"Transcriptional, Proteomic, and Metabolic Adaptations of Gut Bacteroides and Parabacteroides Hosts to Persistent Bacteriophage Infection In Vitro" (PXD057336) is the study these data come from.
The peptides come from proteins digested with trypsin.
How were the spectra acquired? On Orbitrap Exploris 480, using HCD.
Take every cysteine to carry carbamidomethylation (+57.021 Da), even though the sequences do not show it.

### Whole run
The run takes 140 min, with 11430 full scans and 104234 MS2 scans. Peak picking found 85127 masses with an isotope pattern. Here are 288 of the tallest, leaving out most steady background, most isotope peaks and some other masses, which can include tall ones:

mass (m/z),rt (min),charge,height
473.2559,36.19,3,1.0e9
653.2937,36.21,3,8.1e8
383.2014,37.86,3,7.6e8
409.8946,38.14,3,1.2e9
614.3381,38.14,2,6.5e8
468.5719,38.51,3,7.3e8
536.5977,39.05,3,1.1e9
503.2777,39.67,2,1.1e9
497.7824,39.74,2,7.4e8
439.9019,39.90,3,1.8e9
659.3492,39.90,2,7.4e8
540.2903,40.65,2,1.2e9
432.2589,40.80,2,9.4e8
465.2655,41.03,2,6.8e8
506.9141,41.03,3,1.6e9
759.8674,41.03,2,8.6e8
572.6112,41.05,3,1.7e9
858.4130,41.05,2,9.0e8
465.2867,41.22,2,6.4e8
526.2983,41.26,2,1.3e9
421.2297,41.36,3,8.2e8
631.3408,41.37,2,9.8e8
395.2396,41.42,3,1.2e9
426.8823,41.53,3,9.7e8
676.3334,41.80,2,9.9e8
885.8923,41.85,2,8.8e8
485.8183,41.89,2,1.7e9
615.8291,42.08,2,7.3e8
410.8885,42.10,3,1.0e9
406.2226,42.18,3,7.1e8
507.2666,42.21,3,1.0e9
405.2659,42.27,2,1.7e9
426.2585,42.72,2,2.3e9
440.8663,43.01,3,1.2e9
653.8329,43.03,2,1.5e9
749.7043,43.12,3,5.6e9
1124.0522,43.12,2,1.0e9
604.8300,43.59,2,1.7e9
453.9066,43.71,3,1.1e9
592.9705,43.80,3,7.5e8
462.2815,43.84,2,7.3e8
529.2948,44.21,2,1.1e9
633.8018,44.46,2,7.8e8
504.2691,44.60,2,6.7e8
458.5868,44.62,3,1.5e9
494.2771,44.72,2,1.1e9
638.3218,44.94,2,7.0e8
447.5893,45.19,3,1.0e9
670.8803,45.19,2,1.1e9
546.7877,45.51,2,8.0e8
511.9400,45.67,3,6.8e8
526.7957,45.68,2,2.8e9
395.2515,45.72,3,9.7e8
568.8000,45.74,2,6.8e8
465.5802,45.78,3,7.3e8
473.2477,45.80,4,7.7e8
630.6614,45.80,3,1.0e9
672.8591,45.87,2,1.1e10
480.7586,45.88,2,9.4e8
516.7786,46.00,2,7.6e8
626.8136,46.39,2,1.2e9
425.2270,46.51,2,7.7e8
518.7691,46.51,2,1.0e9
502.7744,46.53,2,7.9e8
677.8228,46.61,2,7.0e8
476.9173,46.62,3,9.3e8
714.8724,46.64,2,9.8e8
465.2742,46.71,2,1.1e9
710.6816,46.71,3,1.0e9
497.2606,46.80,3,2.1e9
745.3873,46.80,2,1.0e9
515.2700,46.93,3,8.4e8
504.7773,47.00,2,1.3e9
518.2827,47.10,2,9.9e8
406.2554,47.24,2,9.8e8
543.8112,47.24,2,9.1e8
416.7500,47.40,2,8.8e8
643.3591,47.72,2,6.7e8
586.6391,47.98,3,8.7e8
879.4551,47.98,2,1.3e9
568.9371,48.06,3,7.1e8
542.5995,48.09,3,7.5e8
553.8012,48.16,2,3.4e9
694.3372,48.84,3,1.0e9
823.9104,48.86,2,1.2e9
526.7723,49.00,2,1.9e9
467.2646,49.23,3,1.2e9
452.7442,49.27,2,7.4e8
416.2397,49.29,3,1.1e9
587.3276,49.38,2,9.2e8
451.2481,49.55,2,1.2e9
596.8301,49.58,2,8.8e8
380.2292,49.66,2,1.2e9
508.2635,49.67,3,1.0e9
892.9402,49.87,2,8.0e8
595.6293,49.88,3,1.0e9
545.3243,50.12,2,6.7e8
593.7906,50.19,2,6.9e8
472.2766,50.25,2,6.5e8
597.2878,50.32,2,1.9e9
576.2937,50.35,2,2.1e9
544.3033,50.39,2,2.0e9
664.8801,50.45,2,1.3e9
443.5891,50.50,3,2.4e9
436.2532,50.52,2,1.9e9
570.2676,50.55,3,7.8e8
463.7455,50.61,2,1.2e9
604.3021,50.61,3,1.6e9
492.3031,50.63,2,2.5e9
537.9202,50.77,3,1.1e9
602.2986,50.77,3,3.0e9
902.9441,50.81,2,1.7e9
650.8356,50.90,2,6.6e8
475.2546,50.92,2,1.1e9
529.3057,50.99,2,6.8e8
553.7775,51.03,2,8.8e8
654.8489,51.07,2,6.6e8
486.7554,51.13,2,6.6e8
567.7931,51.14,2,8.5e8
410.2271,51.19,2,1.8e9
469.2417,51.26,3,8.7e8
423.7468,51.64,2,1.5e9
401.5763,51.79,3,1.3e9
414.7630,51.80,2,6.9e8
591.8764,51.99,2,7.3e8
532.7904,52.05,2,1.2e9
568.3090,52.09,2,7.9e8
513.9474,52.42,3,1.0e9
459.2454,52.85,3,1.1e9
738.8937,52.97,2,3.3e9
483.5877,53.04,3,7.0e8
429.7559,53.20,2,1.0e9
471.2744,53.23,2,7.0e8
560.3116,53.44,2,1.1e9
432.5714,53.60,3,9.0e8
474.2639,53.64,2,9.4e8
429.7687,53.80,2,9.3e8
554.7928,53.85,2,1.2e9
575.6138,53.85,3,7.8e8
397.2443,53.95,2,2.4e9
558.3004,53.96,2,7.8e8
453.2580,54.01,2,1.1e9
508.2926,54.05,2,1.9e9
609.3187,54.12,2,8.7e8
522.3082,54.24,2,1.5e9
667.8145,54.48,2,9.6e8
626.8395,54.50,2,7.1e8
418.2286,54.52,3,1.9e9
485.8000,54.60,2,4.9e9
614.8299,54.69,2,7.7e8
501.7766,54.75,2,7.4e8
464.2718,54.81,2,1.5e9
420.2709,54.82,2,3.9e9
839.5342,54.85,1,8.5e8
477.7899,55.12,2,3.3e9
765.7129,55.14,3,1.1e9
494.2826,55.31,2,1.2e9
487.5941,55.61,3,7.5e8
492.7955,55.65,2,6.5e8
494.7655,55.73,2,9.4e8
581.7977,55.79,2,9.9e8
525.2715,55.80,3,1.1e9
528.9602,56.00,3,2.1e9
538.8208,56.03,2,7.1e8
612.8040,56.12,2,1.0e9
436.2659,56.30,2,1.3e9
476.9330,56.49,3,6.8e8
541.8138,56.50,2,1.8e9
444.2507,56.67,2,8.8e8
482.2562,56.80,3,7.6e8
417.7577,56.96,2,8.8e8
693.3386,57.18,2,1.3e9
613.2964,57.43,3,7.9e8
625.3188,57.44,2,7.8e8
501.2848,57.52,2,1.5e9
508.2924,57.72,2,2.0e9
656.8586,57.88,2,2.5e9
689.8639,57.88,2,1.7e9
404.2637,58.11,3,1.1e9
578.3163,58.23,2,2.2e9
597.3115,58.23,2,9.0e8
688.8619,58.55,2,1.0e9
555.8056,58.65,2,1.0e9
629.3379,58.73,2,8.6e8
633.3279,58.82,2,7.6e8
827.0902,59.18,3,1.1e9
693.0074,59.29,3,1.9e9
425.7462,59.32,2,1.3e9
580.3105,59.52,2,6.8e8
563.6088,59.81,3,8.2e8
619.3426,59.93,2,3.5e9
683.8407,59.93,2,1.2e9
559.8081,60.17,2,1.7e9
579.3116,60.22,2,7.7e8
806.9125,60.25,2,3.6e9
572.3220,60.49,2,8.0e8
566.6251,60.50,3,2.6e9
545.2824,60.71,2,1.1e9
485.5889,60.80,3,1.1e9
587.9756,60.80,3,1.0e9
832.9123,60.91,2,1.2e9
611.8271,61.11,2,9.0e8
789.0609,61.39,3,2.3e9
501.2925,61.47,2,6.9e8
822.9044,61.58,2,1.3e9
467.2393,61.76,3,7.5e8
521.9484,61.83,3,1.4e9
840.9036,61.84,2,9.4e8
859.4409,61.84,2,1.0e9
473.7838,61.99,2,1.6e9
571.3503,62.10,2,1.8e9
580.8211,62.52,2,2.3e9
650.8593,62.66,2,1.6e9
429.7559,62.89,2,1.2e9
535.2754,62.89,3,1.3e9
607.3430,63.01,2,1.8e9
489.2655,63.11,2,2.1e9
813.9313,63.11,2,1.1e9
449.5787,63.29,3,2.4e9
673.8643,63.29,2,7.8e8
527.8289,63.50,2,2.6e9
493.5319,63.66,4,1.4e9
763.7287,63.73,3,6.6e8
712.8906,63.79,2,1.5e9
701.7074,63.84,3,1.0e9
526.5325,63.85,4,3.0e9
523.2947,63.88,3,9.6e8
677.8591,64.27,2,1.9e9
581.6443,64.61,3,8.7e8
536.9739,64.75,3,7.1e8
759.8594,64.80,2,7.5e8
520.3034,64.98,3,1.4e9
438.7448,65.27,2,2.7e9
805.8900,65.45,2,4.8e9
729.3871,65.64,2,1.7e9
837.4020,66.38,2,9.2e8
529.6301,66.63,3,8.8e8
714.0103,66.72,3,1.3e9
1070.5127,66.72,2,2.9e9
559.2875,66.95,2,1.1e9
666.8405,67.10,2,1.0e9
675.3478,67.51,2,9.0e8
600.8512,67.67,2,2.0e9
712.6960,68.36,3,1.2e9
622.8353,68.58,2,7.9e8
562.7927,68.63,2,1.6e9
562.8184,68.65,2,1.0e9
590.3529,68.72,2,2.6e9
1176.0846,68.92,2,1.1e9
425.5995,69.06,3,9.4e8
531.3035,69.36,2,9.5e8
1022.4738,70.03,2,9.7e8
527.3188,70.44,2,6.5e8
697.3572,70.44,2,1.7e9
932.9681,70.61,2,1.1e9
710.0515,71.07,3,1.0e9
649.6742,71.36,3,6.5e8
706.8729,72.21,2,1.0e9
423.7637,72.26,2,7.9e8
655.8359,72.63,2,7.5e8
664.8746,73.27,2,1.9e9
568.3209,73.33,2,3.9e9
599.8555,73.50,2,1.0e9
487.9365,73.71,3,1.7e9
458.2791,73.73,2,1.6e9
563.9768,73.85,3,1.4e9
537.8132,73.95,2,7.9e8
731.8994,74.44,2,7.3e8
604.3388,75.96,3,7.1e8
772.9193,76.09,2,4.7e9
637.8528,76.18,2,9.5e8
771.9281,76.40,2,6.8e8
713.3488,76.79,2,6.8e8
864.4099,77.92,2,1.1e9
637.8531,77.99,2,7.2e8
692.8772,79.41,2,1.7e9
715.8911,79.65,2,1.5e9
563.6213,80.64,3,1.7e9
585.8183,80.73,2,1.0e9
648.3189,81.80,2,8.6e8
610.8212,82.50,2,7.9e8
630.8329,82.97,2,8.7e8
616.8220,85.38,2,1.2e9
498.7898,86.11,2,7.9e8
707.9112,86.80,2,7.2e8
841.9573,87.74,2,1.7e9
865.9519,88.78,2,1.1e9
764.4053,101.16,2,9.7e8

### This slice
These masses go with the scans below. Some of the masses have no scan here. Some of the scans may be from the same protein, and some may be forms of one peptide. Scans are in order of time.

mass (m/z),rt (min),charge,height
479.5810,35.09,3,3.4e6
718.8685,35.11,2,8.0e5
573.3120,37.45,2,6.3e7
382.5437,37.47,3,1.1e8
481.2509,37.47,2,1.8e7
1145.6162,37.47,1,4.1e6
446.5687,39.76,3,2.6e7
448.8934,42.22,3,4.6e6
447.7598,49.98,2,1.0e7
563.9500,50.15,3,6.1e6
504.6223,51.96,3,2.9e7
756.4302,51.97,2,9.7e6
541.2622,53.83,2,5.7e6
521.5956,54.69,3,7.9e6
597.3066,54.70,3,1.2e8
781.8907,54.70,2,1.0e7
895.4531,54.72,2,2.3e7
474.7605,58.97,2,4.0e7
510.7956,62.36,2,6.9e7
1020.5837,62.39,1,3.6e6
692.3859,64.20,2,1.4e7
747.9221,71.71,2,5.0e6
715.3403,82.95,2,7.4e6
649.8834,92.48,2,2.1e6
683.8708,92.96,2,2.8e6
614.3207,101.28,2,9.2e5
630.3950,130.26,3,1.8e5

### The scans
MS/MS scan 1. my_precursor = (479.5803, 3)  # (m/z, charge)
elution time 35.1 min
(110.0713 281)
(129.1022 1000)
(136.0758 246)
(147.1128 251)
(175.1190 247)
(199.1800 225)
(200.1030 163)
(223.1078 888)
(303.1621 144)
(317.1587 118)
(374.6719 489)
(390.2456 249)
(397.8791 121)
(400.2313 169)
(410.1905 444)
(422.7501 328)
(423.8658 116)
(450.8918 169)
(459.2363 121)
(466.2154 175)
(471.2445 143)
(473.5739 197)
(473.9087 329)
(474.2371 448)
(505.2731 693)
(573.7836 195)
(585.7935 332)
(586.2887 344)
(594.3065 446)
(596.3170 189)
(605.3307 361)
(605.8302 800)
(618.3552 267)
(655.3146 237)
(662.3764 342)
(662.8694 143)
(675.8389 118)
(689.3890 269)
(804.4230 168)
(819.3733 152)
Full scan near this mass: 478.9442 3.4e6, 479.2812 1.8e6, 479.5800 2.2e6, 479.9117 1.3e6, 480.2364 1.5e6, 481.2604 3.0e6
Plausible peptides:
1. SGTHIHDAIDSKR, secure, 99%
Source protein: Na(+)-translocating NADH-quinone reductase subunit B (nqrB, A0A414LKS8, Bacteroides intestinalis)
Fragment ions: 110.0713 [Imm-H], 175.1190 [y1], 317.1587 [b6^2], 374.6719 [b7^2], 390.2456 [y3], 397.8791 [y10^3], 410.1905 [b8^2], 471.2445 [y8^2], 473.5739 [parent-H2O^3], 473.9087 [parent-NH3^3], 505.2731 [y4], 596.3170 [y10^2], 618.3552 [y5], 689.3890 [y6], 804.4230 [y7], 819.3733 [b8]

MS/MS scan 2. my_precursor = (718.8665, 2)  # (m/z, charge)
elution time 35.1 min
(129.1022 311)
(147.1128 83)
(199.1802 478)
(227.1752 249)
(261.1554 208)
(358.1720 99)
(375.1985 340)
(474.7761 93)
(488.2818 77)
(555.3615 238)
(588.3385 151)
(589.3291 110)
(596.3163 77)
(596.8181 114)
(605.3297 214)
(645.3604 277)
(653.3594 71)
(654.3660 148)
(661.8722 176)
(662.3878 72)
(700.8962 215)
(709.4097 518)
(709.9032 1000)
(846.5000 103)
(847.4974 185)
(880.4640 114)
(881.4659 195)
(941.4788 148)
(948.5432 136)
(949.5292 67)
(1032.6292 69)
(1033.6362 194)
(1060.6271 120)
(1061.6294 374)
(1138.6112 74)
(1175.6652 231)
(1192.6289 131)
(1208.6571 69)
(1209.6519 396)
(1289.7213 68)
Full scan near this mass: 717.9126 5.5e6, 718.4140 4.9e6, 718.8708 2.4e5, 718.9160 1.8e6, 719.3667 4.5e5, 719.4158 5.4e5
Plausible peptides:
1. SGTHIHDAIDSKR, uncertain, 60%
2. anything else, uncertain, 40%
Source protein: Na(+)-translocating NADH-quinone reductase subunit B (nqrB, A0A414LKS8, Bacteroides intestinalis), if the peptide is right
Fragment ions: 596.3163 [y10^2], 596.8181 [y10^2+i], 941.4788 [y8]
Probable co-eluting peptide: IIATRPGHTINNK/2 at m/z 717.91, with 147.1128 [y1], 227.1752 [b2], 261.1554 [y2], 375.1985 [y3], 488.2818 [y4], 555.3615 [b5], 589.3291 [y5], 846.5000 [b8], 880.4640 [y8], 1060.6271 [b10], 1208.6571 [y11]

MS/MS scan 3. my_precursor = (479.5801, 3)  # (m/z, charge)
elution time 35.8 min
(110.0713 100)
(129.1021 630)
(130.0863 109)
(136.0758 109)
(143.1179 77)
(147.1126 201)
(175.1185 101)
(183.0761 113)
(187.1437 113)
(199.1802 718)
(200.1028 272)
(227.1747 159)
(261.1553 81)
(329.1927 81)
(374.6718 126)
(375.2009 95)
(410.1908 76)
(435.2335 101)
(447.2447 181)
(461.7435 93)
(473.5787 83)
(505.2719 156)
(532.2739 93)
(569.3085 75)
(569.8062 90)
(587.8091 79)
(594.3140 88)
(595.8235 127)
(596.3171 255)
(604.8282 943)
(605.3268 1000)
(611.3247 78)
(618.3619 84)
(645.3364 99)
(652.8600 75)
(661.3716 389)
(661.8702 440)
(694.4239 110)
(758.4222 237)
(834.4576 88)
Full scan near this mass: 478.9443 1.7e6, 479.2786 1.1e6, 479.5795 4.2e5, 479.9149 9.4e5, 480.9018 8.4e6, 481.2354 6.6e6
Same precursor as scan 1. Shared peaks include that scan's b7^2, b8^2, y1, y4, y5 and y10^2.
Plausible peptides:
1. SGTHIHDAIDSKR, probable, 90%
Source protein: Na(+)-translocating NADH-quinone reductase subunit B (nqrB, A0A414LKS8, Bacteroides intestinalis)
Fragment ions: 110.0713 [Imm-H], 175.1185 [y1], 374.6718 [b7^2], 410.1908 [b8^2], 473.5787 [parent-H2O^3], 505.2719 [y4], 596.3171 [y10^2], 618.3619 [y5]

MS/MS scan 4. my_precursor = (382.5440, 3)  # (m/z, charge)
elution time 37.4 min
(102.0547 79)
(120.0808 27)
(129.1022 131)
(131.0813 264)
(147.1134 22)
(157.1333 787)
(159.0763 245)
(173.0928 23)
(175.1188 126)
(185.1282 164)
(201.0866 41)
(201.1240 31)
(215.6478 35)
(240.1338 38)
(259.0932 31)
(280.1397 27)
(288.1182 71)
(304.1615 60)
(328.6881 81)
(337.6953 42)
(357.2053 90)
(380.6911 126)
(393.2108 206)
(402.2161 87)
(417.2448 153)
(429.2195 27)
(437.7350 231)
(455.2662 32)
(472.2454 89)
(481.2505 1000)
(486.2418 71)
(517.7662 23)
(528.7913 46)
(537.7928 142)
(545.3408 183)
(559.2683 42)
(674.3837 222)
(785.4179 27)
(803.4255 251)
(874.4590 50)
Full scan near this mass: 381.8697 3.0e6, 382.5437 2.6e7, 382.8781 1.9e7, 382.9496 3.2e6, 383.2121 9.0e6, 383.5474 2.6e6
Plausible peptides:
1. ALSAEEKIER, secure, 99%
Source protein: Cytochrome bd ubiquinol oxidase subunit 1 (cydA, A0A6N2RQU5, Bacteroides intestinalis)
Fragment ions: 102.0547 [Imm-E], 131.0813 [int(SA-CO)], 157.1333 [a2], 159.0763 [int(SA)], 173.0928 [int(AE-CO)], 175.1188 [y1], 185.1282 [b2], 201.0866 [int(AE)], 201.1240 [int(LS)], 259.0932 [int(EE)], 288.1182 [int(SAE)], 304.1615 [y2], 328.6881 [y5-H2O^2], 337.6953 [y5^2], 393.2108 [y6-H2O^2], 402.2161 [y6^2], 417.2448 [y3], 429.2195 [y7-NH3^2], 437.7350 [y7^2], 481.2505 [y8^2], 528.7913 [y9-H2O^2], 537.7928 [y9^2], 545.3408 [y4], 674.3837 [y5], 785.4179 [y6-H2O], 803.4255 [y6], 874.4590 [y7]

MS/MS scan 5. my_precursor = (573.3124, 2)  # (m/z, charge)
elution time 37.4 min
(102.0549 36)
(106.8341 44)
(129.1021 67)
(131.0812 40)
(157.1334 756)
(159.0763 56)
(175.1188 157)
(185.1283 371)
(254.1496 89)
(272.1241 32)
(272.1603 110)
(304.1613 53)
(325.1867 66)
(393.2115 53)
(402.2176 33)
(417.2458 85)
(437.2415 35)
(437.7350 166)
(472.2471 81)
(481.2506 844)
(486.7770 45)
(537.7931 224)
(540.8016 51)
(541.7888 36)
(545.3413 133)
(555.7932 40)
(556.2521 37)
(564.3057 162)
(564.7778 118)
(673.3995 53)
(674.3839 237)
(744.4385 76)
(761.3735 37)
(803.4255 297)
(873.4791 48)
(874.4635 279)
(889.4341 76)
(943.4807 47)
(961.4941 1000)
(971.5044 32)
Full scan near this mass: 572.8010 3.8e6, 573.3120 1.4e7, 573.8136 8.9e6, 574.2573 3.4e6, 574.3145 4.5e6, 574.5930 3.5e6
The same neutral mass as scan 4, in a different charge state and at about the same time. The peaks in common include scan 4's y4, y5, y6, y6^2, y7, y7^2, y8^2 and y9^2.
Plausible peptides:
1. ALSAEEKIER, secure, 99%
Source protein: Cytochrome bd ubiquinol oxidase subunit 1 (cydA, A0A6N2RQU5, Bacteroides intestinalis)
Fragment ions: 102.0549 [Imm-E], 131.0812 [int(SA-CO)], 157.1334 [a2], 159.0763 [int(SA)], 175.1188 [y1], 185.1283 [b2], 254.1496 [b3-H2O], 272.1603 [b3], 304.1613 [y2], 325.1867 [b4-H2O], 393.2115 [y6-H2O^2], 402.2176 [y6^2], 417.2458 [y3], 437.7350 [y7^2], 481.2506 [y8^2], 537.7931 [y9^2], 545.3413 [y4], 564.3057 [parent-H2O^2], 674.3839 [y5], 803.4255 [y6], 874.4635 [y7], 943.4807 [y8-H2O], 961.4941 [y8], 971.5044 [b9]
Probable co-eluting peptide: GDVEAAKDIAR/2 at m/z 572.80, with 272.1241 [b3], 673.3995 [y6], 744.4385 [y7], 873.4791 [y8]

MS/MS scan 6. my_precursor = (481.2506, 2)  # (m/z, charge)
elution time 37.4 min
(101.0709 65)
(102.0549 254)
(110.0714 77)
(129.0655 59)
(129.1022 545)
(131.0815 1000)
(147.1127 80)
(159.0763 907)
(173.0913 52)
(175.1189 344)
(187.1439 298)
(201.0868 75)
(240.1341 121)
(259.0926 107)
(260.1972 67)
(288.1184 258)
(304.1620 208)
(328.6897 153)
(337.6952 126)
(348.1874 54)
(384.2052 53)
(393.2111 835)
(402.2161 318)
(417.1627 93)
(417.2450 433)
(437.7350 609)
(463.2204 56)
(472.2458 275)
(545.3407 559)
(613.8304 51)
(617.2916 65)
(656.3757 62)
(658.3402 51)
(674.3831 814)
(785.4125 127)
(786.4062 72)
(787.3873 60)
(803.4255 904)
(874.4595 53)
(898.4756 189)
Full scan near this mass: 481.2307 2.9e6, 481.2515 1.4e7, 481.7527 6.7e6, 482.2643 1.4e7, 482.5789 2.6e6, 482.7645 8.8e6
Relative to scan 4, the neutral mass is about 184.12 Da lighter. The two peak together, so the shorter may have broken off the longer in the ion source. Recurring here: that scan's y3, y4, y5, y5^2, y6, y6^2, y7 and y7^2.
Plausible peptides:
1. SAEEKIER, secure, 99%
Source protein: Cytochrome bd ubiquinol oxidase subunit 1 (cydA, A0A6N2RQU5, Bacteroides intestinalis)
Fragment ions: 102.0549 [Imm-E], 131.0815 [a2], 159.0763 [b2], 173.0913 [int(AE-CO)], 175.1189 [y1], 201.0868 [int(AE)], 259.0926 [int(EE)], 288.1184 [b3], 304.1620 [y2], 328.6897 [y5-H2O^2], 337.6952 [y5^2], 393.2111 [y6-H2O^2], 402.2161 [y6^2], 417.1627 [b4], 417.2450 [y3], 437.7350 [y7^2], 472.2458 [parent-H2O^2], 545.3407 [y4], 656.3757 [y5-H2O], 658.3402 [b6], 674.3831 [y5], 785.4125 [y6-H2O], 786.4062 [y6-NH3], 787.3873 [b7], 803.4255 [y6], 874.4595 [y7]

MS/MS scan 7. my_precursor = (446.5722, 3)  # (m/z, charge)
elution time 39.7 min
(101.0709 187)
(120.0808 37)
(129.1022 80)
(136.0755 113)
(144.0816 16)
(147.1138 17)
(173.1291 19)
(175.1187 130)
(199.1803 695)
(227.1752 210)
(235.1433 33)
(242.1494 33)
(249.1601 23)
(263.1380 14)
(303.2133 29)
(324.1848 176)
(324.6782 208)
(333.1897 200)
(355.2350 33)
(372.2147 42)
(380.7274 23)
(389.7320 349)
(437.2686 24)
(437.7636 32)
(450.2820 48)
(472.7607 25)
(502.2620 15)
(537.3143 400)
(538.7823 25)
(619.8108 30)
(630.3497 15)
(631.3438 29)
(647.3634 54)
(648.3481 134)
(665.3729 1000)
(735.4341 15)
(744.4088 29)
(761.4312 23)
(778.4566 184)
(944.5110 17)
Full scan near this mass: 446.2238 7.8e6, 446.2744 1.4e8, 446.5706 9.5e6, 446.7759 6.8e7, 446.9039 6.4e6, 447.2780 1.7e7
Plausible peptides: none found
Some peaks fit a peptide that may have been co-isolated: LLQSFKR/2 at m/z 446.27, with 175.1187 [y1], 227.1752 [b2], 303.2133 [y2], 355.2350 [b3], 450.2820 [y3], 537.3143 [y4], 665.3729 [y5], 778.4566 [y6]

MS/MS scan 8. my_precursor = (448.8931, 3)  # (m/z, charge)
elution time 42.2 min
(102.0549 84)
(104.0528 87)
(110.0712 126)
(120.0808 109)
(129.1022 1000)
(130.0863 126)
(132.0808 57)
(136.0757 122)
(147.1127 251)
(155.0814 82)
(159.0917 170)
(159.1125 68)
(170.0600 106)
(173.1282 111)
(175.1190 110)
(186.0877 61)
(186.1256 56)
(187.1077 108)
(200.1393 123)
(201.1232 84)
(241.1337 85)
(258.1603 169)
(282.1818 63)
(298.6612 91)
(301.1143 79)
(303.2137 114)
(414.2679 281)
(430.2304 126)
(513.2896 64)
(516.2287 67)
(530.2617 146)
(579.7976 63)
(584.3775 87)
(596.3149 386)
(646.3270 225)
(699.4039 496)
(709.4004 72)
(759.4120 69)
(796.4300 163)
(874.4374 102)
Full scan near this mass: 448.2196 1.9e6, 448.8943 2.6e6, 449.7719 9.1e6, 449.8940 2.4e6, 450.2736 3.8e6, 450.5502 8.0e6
Plausible peptides:
1. WVGQDIGNGDKR, secure, 99%
Source protein: Ig-like domain-containing protein (DWX27_07910, A0AAQ0RSK7, Bacteroides intestinalis)
Fragment ions: 159.0917 [Imm-W], 175.1190 [y1], 258.1603 [a2], 303.2137 [y2], 530.2617 [y10^2], 579.7976 [y11^2], 646.3270 [y6], 759.4120 [y7], 874.4374 [y8]

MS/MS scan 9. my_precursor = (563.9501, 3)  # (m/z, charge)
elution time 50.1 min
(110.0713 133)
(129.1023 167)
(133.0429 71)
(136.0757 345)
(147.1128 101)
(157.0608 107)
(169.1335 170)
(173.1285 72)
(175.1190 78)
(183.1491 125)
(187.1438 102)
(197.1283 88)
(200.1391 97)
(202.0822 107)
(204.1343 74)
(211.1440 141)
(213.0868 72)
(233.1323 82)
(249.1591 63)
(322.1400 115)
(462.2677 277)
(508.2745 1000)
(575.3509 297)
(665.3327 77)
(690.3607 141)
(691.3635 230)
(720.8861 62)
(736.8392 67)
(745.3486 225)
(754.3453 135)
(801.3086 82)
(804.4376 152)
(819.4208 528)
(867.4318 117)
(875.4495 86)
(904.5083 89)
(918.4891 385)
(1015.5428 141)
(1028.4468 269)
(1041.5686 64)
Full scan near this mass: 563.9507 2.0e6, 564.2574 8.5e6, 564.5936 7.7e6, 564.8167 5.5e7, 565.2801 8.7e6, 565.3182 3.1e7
Plausible peptides: not identified

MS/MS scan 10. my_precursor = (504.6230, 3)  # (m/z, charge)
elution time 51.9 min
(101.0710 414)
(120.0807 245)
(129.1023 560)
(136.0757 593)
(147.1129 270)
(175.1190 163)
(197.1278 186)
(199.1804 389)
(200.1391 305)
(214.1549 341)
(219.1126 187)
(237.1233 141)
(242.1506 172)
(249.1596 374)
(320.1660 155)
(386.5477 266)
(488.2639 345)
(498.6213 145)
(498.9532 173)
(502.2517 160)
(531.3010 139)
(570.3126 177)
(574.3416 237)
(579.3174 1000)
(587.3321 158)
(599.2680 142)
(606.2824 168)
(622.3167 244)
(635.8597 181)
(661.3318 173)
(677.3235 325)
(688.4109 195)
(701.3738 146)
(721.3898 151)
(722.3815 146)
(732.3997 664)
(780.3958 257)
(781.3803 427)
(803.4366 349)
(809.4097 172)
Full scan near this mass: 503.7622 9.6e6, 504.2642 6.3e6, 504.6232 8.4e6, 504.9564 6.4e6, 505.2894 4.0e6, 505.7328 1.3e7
Plausible peptides:
1. QILPGTVDNASLRK, probable, 90%
Source protein: Ig-like domain-containing protein (DWX27_07910, A0AAQ0RSK7, Bacteroides intestinalis)
Fragment ions: 101.0710 [a1], 129.1023 [y1-H2O], 147.1129 [y1], 200.1391 [y3-NH3^2], 214.1549 [a2], 242.1506 [b2], 386.5477 [y11^3], 498.6213 [parent-H2O^3], 498.9532 [parent-H2O^3+i], 570.3126 [y11-H2O^2], 579.3174 [y11^2], 635.8597 [y12^2], 688.4109 [y6], 803.4366 [y7]
Probable co-eluting peptide: RYPAVNPIDSYSK/3 at m/z 503.93, with 488.2639 [b4], 587.3321 [b5], 599.2680 [y5], 701.3738 [b6], 809.4097 [y7]

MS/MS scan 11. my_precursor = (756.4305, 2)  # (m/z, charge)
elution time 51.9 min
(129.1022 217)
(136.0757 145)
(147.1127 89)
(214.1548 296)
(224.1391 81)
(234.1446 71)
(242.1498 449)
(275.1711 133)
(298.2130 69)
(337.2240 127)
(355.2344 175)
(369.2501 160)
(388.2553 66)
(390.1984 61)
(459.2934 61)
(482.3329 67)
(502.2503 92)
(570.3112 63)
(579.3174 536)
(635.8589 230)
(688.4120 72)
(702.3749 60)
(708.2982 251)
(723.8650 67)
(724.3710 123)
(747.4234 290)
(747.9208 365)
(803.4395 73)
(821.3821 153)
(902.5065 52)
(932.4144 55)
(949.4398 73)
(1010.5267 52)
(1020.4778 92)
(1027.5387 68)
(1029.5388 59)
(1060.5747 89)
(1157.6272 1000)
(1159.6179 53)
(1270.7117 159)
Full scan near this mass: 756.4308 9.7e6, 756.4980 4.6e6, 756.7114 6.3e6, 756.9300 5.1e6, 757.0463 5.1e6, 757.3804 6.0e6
The same neutral mass as scan 10, at another charge and at about the same time. Recurring here: that scan's b2, y1, y6, y7, y11^2 and y12^2.
Plausible peptides:
1. QILPGTVDNASLRK, secure, 99%
Source protein: Ig-like domain-containing protein (DWX27_07910, A0AAQ0RSK7, Bacteroides intestinalis)
Fragment ions: 129.1022 [y1-H2O], 147.1127 [y1], 214.1548 [a2], 224.1391 [b2-H2O], 242.1498 [b2], 337.2240 [b3-H2O], 355.2344 [b3], 570.3112 [y11-H2O^2], 579.3174 [y11^2], 635.8589 [y12^2], 688.4120 [y6], 747.4234 [parent-H2O^2], 747.9208 [parent-NH3^2], 803.4395 [y7], 902.5065 [y8], 1060.5747 [y10], 1157.6272 [y11], 1270.7117 [y12]

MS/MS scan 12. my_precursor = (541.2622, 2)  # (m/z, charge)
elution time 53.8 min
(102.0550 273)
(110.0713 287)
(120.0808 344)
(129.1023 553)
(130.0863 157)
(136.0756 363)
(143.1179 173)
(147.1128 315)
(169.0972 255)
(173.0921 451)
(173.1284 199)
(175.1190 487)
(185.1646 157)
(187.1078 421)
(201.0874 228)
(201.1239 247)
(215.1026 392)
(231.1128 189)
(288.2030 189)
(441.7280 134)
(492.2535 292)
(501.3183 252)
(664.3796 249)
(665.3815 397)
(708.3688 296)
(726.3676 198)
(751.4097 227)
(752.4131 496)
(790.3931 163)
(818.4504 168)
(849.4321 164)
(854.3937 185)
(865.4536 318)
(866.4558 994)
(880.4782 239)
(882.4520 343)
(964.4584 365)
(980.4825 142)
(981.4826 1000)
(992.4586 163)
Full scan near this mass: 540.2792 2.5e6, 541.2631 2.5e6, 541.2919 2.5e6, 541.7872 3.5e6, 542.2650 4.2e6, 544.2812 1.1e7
Plausible peptides:
1. TDGIYEVER, uncertain, 55%
2. TMEDTKATGK, outside chance, 20%
3. anything else, outside chance, 25%
Source protein: Sugar phosphate nucleotidyltransferase (PN612_17965, A0AAW6FAY1, Parabacteroides distasonis), if the peptide is right
Fragment ions, taking the likeliest candidate: 102.0550 [Imm-E], 136.0756 [Imm-Y], 175.1190 [y1], 865.4536 [y7], 980.4825 [y8]

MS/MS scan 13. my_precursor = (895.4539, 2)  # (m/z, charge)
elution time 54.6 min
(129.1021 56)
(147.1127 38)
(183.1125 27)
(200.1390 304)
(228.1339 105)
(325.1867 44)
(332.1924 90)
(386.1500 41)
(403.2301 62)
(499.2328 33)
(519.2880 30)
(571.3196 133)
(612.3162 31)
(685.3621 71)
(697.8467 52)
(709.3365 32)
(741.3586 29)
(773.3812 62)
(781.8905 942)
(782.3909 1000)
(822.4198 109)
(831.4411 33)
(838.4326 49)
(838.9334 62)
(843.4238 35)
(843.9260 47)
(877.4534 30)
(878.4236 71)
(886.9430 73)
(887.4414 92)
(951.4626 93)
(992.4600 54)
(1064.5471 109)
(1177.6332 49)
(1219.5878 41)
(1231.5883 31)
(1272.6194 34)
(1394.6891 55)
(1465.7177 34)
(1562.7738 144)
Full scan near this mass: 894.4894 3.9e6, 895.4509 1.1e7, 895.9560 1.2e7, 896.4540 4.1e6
Plausible peptides:
1. NLPAGCILEHNPAAGQK, secure, 99%
Source protein: PASTA domain protein (HMPREF2531_04467, A0A139KUE4, Bacteroides intestinalis)
Fragment ions: 129.1021 [y1-H2O], 147.1127 [y1], 200.1390 [a2], 228.1339 [b2], 325.1867 [b3], 332.1924 [y3], 386.1500 [int(PAGC)], 403.2301 [y4], 499.2328 [int(PAGCI)], 571.3196 [y6], 612.3162 [int(PAGCIL)], 685.3621 [y7], 697.8467 [y13^2], 709.3365 [b7-NH3], 773.3812 [y15-NH3^2], 781.8905 [y15^2], 782.3909 [y15^2+i], 822.4198 [y8], 838.4326 [y16^2], 838.9334 [y16^2+i], 886.9430 [parent-NH3^2], 887.4414 [parent-NH3^2+i], 951.4626 [y9], 1064.5471 [y10], 1177.6332 [y11], 1219.5878 [b11], 1394.6891 [y13], 1465.7177 [y14], 1562.7738 [y15]

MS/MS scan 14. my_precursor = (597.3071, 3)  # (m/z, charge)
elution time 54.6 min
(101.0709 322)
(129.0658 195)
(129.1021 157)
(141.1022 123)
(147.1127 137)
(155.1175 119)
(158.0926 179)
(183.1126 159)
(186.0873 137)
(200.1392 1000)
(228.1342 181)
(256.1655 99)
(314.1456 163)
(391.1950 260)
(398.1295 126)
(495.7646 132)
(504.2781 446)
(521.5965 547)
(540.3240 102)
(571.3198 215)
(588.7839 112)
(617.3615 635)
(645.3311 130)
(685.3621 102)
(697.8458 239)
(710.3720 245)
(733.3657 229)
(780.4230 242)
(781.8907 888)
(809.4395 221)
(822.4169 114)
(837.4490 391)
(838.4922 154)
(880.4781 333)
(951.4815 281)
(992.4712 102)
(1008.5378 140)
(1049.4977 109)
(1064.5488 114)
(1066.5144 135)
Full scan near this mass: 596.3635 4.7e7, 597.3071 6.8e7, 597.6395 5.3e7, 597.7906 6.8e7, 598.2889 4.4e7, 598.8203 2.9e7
The same neutral mass as scan 13, at another charge and at about the same time. Recurring here: scan 13's b2, y1, y6, y7, y8, y10, y13^2 and y15^2.
Plausible peptides:
1. NLPAGCILEHNPAAGQK, secure, 99%
Source protein: PASTA domain protein (HMPREF2531_04467, A0A139KUE4, Bacteroides intestinalis)
Fragment ions: 101.0709 [Imm-Q], 129.1021 [y1-H2O], 147.1127 [y1], 200.1392 [a2], 228.1342 [b2], 521.5965 [y15^3], 571.3198 [y6], 685.3621 [y7], 697.8458 [y13^2], 733.3657 [y14^2], 781.8907 [y15^2], 822.4169 [y8], 1064.5488 [y10]
Probable co-eluting peptide: GADNGYLLTDR/2 at m/z 597.79, with 129.0658 [b2], 391.1950 [y3], 504.2781 [y4], 617.3615 [y5], 780.4230 [y6], 837.4490 [y7], 1066.5144 [y9]

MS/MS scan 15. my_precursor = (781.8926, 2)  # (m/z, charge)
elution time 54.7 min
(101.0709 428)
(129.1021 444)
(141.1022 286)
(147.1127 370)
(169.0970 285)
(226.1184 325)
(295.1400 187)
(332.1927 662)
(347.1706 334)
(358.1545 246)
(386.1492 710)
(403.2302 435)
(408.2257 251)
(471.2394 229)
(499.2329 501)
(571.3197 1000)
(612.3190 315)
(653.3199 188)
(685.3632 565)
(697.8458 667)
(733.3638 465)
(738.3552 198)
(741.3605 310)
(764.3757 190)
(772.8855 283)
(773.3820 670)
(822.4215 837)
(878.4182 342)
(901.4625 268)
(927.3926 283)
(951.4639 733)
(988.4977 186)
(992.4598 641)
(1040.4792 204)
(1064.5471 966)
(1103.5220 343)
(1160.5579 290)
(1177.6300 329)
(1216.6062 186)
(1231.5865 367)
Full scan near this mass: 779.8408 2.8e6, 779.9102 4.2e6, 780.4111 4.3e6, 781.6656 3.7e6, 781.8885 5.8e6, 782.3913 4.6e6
Compared with scan 13, this peptide measures about 227.12 Da lighter. The two peak together, so the shorter may have broken off the longer in the ion source. Recurring here: scan 13's y4, y6, y7, y8, y9, y10, y11 and y13^2. Shifted by that mass: scan 13's b11 to 992.4598 (b9 here).
Plausible peptides:
1. PAGCILEHNPAAGQK, secure, 99%
Source protein: PASTA domain protein (HMPREF2531_04467, A0A139KUE4, Bacteroides intestinalis)
Fragment ions: 101.0709 [Imm-Q], 129.1021 [y1-H2O], 141.1022 [a2], 147.1127 [y1], 169.0970 [b2], 226.1184 [b3], 332.1927 [y3], 358.1545 [a4], 386.1492 [b4], 403.2302 [y4], 471.2394 [a5], 499.2329 [b5], 571.3197 [y6], 612.3190 [b6], 685.3632 [y7], 697.8458 [y13^2], 733.3638 [y14^2], 741.3605 [b7], 772.8855 [parent-H2O^2], 773.3820 [parent-NH3^2], 822.4215 [y8], 878.4182 [b8], 951.4639 [y9], 992.4598 [b9], 1064.5471 [y10], 1160.5579 [b11], 1177.6300 [y11], 1231.5865 [b12]

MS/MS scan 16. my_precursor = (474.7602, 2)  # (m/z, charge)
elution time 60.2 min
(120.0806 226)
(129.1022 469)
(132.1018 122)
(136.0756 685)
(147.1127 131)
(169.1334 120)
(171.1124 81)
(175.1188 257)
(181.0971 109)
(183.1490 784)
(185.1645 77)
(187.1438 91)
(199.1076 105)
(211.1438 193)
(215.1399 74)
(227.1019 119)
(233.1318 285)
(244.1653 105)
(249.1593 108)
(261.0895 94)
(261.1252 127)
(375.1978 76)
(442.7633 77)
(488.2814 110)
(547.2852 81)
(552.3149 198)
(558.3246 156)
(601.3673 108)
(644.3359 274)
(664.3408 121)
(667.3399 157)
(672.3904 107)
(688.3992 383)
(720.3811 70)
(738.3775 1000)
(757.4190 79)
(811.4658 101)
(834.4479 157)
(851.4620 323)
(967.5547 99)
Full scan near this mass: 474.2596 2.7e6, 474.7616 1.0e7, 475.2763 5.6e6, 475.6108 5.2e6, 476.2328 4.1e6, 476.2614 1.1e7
Plausible peptides:
1. M(+15.99)LSLLAER, probable, 90%
Source protein: Cytochrome bd ubiquinol oxidase subunit 1 (cydA, A0A6N2RQU5, Bacteroides intestinalis)
Fragment ions: 175.1188 [y1], 233.1318 [a2], 261.1252 [b2], 375.1978 [y3], 442.7633 [parent-CH4SO^2], 488.2814 [y4], 601.3673 [y5], 688.3992 [y6]

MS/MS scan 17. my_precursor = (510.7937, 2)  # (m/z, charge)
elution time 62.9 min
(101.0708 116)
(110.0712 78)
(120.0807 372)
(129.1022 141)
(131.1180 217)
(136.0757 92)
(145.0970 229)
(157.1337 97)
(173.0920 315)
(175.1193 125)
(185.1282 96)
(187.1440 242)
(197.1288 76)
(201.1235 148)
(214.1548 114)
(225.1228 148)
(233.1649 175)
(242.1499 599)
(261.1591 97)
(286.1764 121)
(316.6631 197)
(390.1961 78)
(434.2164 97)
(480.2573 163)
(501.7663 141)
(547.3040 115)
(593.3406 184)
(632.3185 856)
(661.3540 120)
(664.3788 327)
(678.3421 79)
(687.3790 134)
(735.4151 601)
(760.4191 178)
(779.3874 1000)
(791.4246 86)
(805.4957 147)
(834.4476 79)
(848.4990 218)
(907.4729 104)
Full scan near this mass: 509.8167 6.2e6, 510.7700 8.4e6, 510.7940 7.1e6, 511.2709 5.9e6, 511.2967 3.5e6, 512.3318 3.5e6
Plausible peptides:
1. TAIAALAAYR, secure, 99%
Source protein: Cytochrome bd ubiquinol oxidase subunit 1 (cydA, A0A6N2RQU5, Bacteroides intestinalis)
Fragment ions: 136.0757 [Imm-Y], 145.0970 [a2], 173.0920 [b2], 175.1193 [y1], 286.1764 [b3], 480.2573 [y4], 593.3406 [y5], 664.3788 [y6], 735.4151 [y7], 848.4990 [y8]

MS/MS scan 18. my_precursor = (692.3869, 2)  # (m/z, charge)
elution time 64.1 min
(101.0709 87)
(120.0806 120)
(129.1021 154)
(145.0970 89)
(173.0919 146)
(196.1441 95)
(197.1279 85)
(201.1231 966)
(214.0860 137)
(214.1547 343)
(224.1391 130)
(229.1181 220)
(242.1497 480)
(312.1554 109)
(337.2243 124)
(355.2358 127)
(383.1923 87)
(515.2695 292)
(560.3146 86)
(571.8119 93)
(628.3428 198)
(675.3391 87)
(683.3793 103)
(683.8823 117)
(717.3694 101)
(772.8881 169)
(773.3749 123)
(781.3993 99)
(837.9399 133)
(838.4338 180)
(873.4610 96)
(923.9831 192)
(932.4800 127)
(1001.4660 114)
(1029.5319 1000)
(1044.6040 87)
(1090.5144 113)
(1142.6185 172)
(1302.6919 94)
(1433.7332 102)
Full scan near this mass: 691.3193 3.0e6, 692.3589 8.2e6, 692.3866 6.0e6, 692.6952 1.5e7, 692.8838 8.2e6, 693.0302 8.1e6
Against scan 11, the neutral mass is about 128.09 Da lighter. Shared peaks include that scan's b2 and b3. Shifted by that mass, divided by the ion's charge: that scan's y6 to 560.3146 (y5 here), y7 to 675.3391 (y6 here), y10 to 932.4800 (y9 here), y11 to 1029.5319 (y10 here), y11^2 to 515.2695 (y10^2 here).
Plausible peptides:
1. QILPGTVDNASLR, probable, 90%
Source protein: Ig-like domain-containing protein (DWX27_07910, A0AAQ0RSK7, Bacteroides intestinalis)
Fragment ions: 101.0709 [a1], 201.1231 [int(TV)], 214.1547 [a2], 224.1391 [b2-H2O], 242.1497 [b2], 337.2243 [b3-H2O], 355.2358 [b3], 515.2695 [y10^2], 560.3146 [y5], 571.8119 [y11^2], 675.3391 [y6], 683.3793 [parent-H2O^2], 683.8823 [parent-H2O^2+i], 932.4800 [y9], 1029.5319 [y10], 1142.6185 [y11]

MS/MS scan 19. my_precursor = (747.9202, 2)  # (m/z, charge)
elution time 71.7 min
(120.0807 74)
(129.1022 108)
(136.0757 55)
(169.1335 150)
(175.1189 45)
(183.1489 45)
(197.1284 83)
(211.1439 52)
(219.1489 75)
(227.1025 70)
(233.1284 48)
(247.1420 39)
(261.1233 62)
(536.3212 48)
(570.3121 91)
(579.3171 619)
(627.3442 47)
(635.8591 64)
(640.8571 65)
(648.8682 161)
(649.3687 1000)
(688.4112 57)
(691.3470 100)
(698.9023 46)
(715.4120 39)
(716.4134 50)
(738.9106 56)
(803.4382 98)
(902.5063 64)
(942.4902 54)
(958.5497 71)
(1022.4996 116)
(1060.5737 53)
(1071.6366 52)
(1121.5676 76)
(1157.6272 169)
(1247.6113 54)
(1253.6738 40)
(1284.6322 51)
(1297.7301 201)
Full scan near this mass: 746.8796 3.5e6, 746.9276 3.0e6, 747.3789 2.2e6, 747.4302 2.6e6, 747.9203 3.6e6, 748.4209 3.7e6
Compared with scan 11, this peptide measures about 17.02 Da lighter. The peaks in common include scan 11's y6, y7, y8, y10, y11, y11^2 and y12^2.
Plausible peptides:
1. (-17.03)-QILPGTVDNASLRK, probable, 90%
Source protein: Ig-like domain-containing protein (DWX27_07910, A0AAQ0RSK7, Bacteroides intestinalis)
Fragment ions: 129.1022 [y1-H2O], 197.1284 [a2], 570.3121 [y11-H2O^2], 579.3171 [y11^2], 627.3442 [y12-NH3^2], 635.8591 [y12^2], 688.4112 [y6], 738.9106 [parent-H2O^2], 803.4382 [y7], 902.5063 [y8], 1060.5737 [y10], 1157.6272 [y11], 1253.6738 [y12-NH3]

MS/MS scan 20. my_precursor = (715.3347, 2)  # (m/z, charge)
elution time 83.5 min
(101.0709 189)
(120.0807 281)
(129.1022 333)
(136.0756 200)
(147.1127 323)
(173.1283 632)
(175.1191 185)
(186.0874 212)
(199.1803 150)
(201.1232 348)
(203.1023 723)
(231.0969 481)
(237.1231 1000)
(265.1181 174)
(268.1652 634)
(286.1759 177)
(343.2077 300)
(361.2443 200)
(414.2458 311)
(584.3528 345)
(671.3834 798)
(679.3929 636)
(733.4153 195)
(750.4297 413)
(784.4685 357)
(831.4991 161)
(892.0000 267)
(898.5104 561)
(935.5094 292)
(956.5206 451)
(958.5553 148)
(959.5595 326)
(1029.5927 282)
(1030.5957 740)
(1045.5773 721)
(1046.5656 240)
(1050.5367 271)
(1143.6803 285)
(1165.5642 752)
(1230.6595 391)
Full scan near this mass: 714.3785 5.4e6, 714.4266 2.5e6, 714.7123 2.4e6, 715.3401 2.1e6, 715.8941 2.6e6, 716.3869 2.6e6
Plausible peptides:
1. TYDDGQAPFLFR, probable, 90%
Source protein: Cytochrome bd ubiquinol oxidase subunit 1 (cydA, A0A6N2RQU5, Bacteroides intestinalis)
Fragment ions: 101.0709 [Imm-Q], 120.0807 [Imm-F], 136.0756 [Imm-Y], 175.1191 [y1], 237.1231 [a2], 265.1181 [b2], 679.3929 [y5], 750.4297 [y6], 935.5094 [y8], 1050.5367 [y9], 1165.5642 [y10]
Probable co-eluting peptide: SIGQFNLSGIAPAR/2 at m/z 715.89, with 201.1232 [b2], 343.2077 [y3], 414.2458 [y4], 584.3528 [y6], 671.3834 [y7], 784.4685 [y8], 898.5104 [y9], 1045.5773 [y10], 1230.6595 [y12]

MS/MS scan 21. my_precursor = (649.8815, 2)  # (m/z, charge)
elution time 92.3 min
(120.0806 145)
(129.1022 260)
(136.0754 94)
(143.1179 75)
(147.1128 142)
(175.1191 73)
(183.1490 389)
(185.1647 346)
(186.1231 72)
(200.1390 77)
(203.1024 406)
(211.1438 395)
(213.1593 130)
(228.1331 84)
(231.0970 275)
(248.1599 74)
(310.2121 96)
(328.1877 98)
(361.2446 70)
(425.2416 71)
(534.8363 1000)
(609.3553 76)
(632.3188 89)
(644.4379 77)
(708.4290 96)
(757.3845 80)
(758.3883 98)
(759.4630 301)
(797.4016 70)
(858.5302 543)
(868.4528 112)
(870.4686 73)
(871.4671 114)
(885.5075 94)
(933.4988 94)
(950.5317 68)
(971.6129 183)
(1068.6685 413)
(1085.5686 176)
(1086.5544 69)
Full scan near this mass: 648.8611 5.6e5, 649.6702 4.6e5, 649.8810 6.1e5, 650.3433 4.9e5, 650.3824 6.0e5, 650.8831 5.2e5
Plausible peptides:
1. TEPLVDLAVLTK, secure, 99%
Source protein: Ig-like domain-containing protein (DWX27_07910, A0AAQ0RSK7, Bacteroides intestinalis)
Fragment ions: 129.1022 [y1-H2O], 147.1128 [y1], 183.1490 [int(PL-CO)], 185.1647 [int(LV-CO)], 203.1024 [a2], 211.1438 [int(PL)], 213.1593 [int(LV)], 231.0970 [b2], 248.1599 [y2], 310.2121 [int(PLV)], 328.1877 [int(LVD)], 361.2446 [y3], 425.2416 [int(PLVD)], 534.8363 [y10^2], 644.4379 [y6], 759.4630 [y7], 858.5302 [y8], 971.6129 [y9], 1068.6685 [y10]

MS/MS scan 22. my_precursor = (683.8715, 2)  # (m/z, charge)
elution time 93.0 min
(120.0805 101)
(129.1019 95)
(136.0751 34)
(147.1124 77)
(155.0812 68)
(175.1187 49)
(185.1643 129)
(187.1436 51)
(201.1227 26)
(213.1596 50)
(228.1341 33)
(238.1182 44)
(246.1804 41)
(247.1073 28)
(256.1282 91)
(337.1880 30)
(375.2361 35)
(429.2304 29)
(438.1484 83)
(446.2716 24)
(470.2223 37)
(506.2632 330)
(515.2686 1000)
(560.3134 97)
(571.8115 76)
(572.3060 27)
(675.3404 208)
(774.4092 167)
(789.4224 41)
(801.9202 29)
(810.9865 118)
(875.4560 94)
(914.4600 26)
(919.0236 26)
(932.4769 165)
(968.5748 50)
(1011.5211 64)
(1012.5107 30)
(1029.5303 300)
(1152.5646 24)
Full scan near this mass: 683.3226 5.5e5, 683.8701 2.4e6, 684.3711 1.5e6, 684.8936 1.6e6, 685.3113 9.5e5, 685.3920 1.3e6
Relative to scan 18, this peptide measures about 17.03 Da lighter. Recurring here: scan 18's y5, y6, y9, y10, y10^2 and y11^2.
Plausible peptides:
1. (-17.03)-QILPGTVDNASLR, secure, 99%
Source protein: Ig-like domain-containing protein (DWX27_07910, A0AAQ0RSK7, Bacteroides intestinalis)
Fragment ions: 155.0812 [int(PG)], 175.1187 [y1], 201.1227 [int(TV)], 238.1182 [int(PGT-H2O)], 256.1282 [int(PGT)], 375.2361 [y3], 429.2304 [y8-H2O^2], 446.2716 [y4], 470.2223 [int(PGTVD)], 506.2632 [y10-H2O^2], 515.2686 [y10^2], 560.3134 [y5], 571.8115 [y11^2], 675.3404 [y6], 774.4092 [y7], 875.4560 [y8], 914.4600 [y9-H2O], 932.4769 [y9], 1011.5211 [y10-H2O], 1012.5107 [y10-NH3], 1029.5303 [y10]

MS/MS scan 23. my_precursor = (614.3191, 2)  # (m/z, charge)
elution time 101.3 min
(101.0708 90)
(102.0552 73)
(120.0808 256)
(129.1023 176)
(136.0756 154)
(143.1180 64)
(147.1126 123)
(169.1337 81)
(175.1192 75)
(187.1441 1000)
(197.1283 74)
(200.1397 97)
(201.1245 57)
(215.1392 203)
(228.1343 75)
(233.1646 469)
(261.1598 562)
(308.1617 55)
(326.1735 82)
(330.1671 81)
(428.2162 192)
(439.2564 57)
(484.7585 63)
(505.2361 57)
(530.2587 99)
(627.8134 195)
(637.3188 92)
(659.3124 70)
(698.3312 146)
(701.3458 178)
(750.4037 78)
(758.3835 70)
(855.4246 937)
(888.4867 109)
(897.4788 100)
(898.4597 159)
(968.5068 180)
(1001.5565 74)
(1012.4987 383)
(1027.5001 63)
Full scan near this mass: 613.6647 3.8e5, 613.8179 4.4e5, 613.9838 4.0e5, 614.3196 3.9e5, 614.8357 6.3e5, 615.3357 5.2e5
Plausible peptides: unknown

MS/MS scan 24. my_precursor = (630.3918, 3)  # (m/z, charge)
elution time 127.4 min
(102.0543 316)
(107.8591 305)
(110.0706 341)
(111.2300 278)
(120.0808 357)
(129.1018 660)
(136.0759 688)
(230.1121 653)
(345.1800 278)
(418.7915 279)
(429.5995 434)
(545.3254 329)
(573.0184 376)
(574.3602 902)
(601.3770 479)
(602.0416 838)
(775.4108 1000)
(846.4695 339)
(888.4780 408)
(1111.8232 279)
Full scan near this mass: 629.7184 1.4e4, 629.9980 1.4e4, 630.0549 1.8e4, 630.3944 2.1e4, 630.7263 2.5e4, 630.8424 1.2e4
Plausible peptides:
1. KRPIPLLAKPAQCLKR, uncertain, 45%
2. anything else, uncertain, 55%
Source protein: Site-specific recombinase XerD (SAMN04487924_107192, A0A174CAJ2, Bacteroides xylanisolvens), if the peptide is right
Fragment ions: 775.4108 [y6]

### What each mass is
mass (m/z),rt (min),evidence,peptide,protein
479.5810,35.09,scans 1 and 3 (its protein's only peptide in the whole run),SGTHIHDAIDSKR,nqrB (rests on one peptide)
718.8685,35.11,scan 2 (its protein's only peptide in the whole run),SGTHIHDAIDSKR (uncertain),"nqrB, if the peptide is right (rests on one peptide)"
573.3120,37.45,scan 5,ALSAEEKIER,cydA
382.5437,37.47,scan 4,ALSAEEKIER,cydA
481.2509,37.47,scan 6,SAEEKIER,cydA
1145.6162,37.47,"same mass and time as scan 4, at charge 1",ALSAEEKIER,cydA
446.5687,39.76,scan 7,not assigned,-
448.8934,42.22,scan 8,WVGQDIGNGDKR,Ig-like domain-containing protein (A0AAQ0RSK7)
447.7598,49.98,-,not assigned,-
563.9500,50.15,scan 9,not assigned,-
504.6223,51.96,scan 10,QILPGTVDNASLRK,Ig-like domain-containing protein (A0AAQ0RSK7)
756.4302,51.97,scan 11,QILPGTVDNASLRK,Ig-like domain-containing protein (A0AAQ0RSK7)
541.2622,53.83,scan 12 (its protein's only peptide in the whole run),TDGIYEVER (uncertain),"Sugar phosphate nucleotidyltransferase (A0AAW6FAY1), if the peptide is right (rests on one peptide)"
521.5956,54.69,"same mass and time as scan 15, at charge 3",PAGCILEHNPAAGQK,PASTA domain protein (A0A139KUE4)
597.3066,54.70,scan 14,NLPAGCILEHNPAAGQK,PASTA domain protein (A0A139KUE4)
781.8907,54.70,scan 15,PAGCILEHNPAAGQK,PASTA domain protein (A0A139KUE4)
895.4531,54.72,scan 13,NLPAGCILEHNPAAGQK,PASTA domain protein (A0A139KUE4)
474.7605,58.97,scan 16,M(+15.99)LSLLAER,cydA
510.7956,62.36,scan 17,TAIAALAAYR,cydA
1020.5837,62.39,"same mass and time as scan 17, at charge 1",TAIAALAAYR,cydA
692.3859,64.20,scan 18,QILPGTVDNASLR,Ig-like domain-containing protein (A0AAQ0RSK7)
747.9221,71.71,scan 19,(-17.03)-QILPGTVDNASLRK,Ig-like domain-containing protein (A0AAQ0RSK7)
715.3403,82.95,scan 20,TYDDGQAPFLFR,cydA
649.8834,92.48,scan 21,TEPLVDLAVLTK,Ig-like domain-containing protein (A0AAQ0RSK7)
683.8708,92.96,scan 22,(-17.03)-QILPGTVDNASLR,Ig-like domain-containing protein (A0AAQ0RSK7)
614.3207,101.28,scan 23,not assigned,-
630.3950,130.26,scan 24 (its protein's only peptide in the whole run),KRPIPLLAKPAQCLKR (only a guess),"Site-specific recombinase XerD (A0A174CAJ2), if the peptide is right (rests on one peptide)"

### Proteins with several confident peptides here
- Scans 4, 5, 6, 16, 17 and 20: 5 peptides of Cytochrome bd ubiquinol oxidase subunit 1 (cydA, A0A6N2RQU5, Bacteroides intestinalis). These scans cover residues 285-296, 302-309, 334-343 and 346-355 of its 516 residues.
- Scans 8, 10, 11, 18, 19, 21 and 22: 4 peptides of Ig-like domain-containing protein (DWX27_07910, A0AAQ0RSK7, Bacteroides intestinalis). These scans cover residues 239-250 and 357-382 of its 488 residues.
- Scans 13, 14 and 15: 2 peptides of PASTA domain protein (HMPREF2531_04467, A0A139KUE4, Bacteroides intestinalis). These scans cover residues 81-97 of its 213 residues.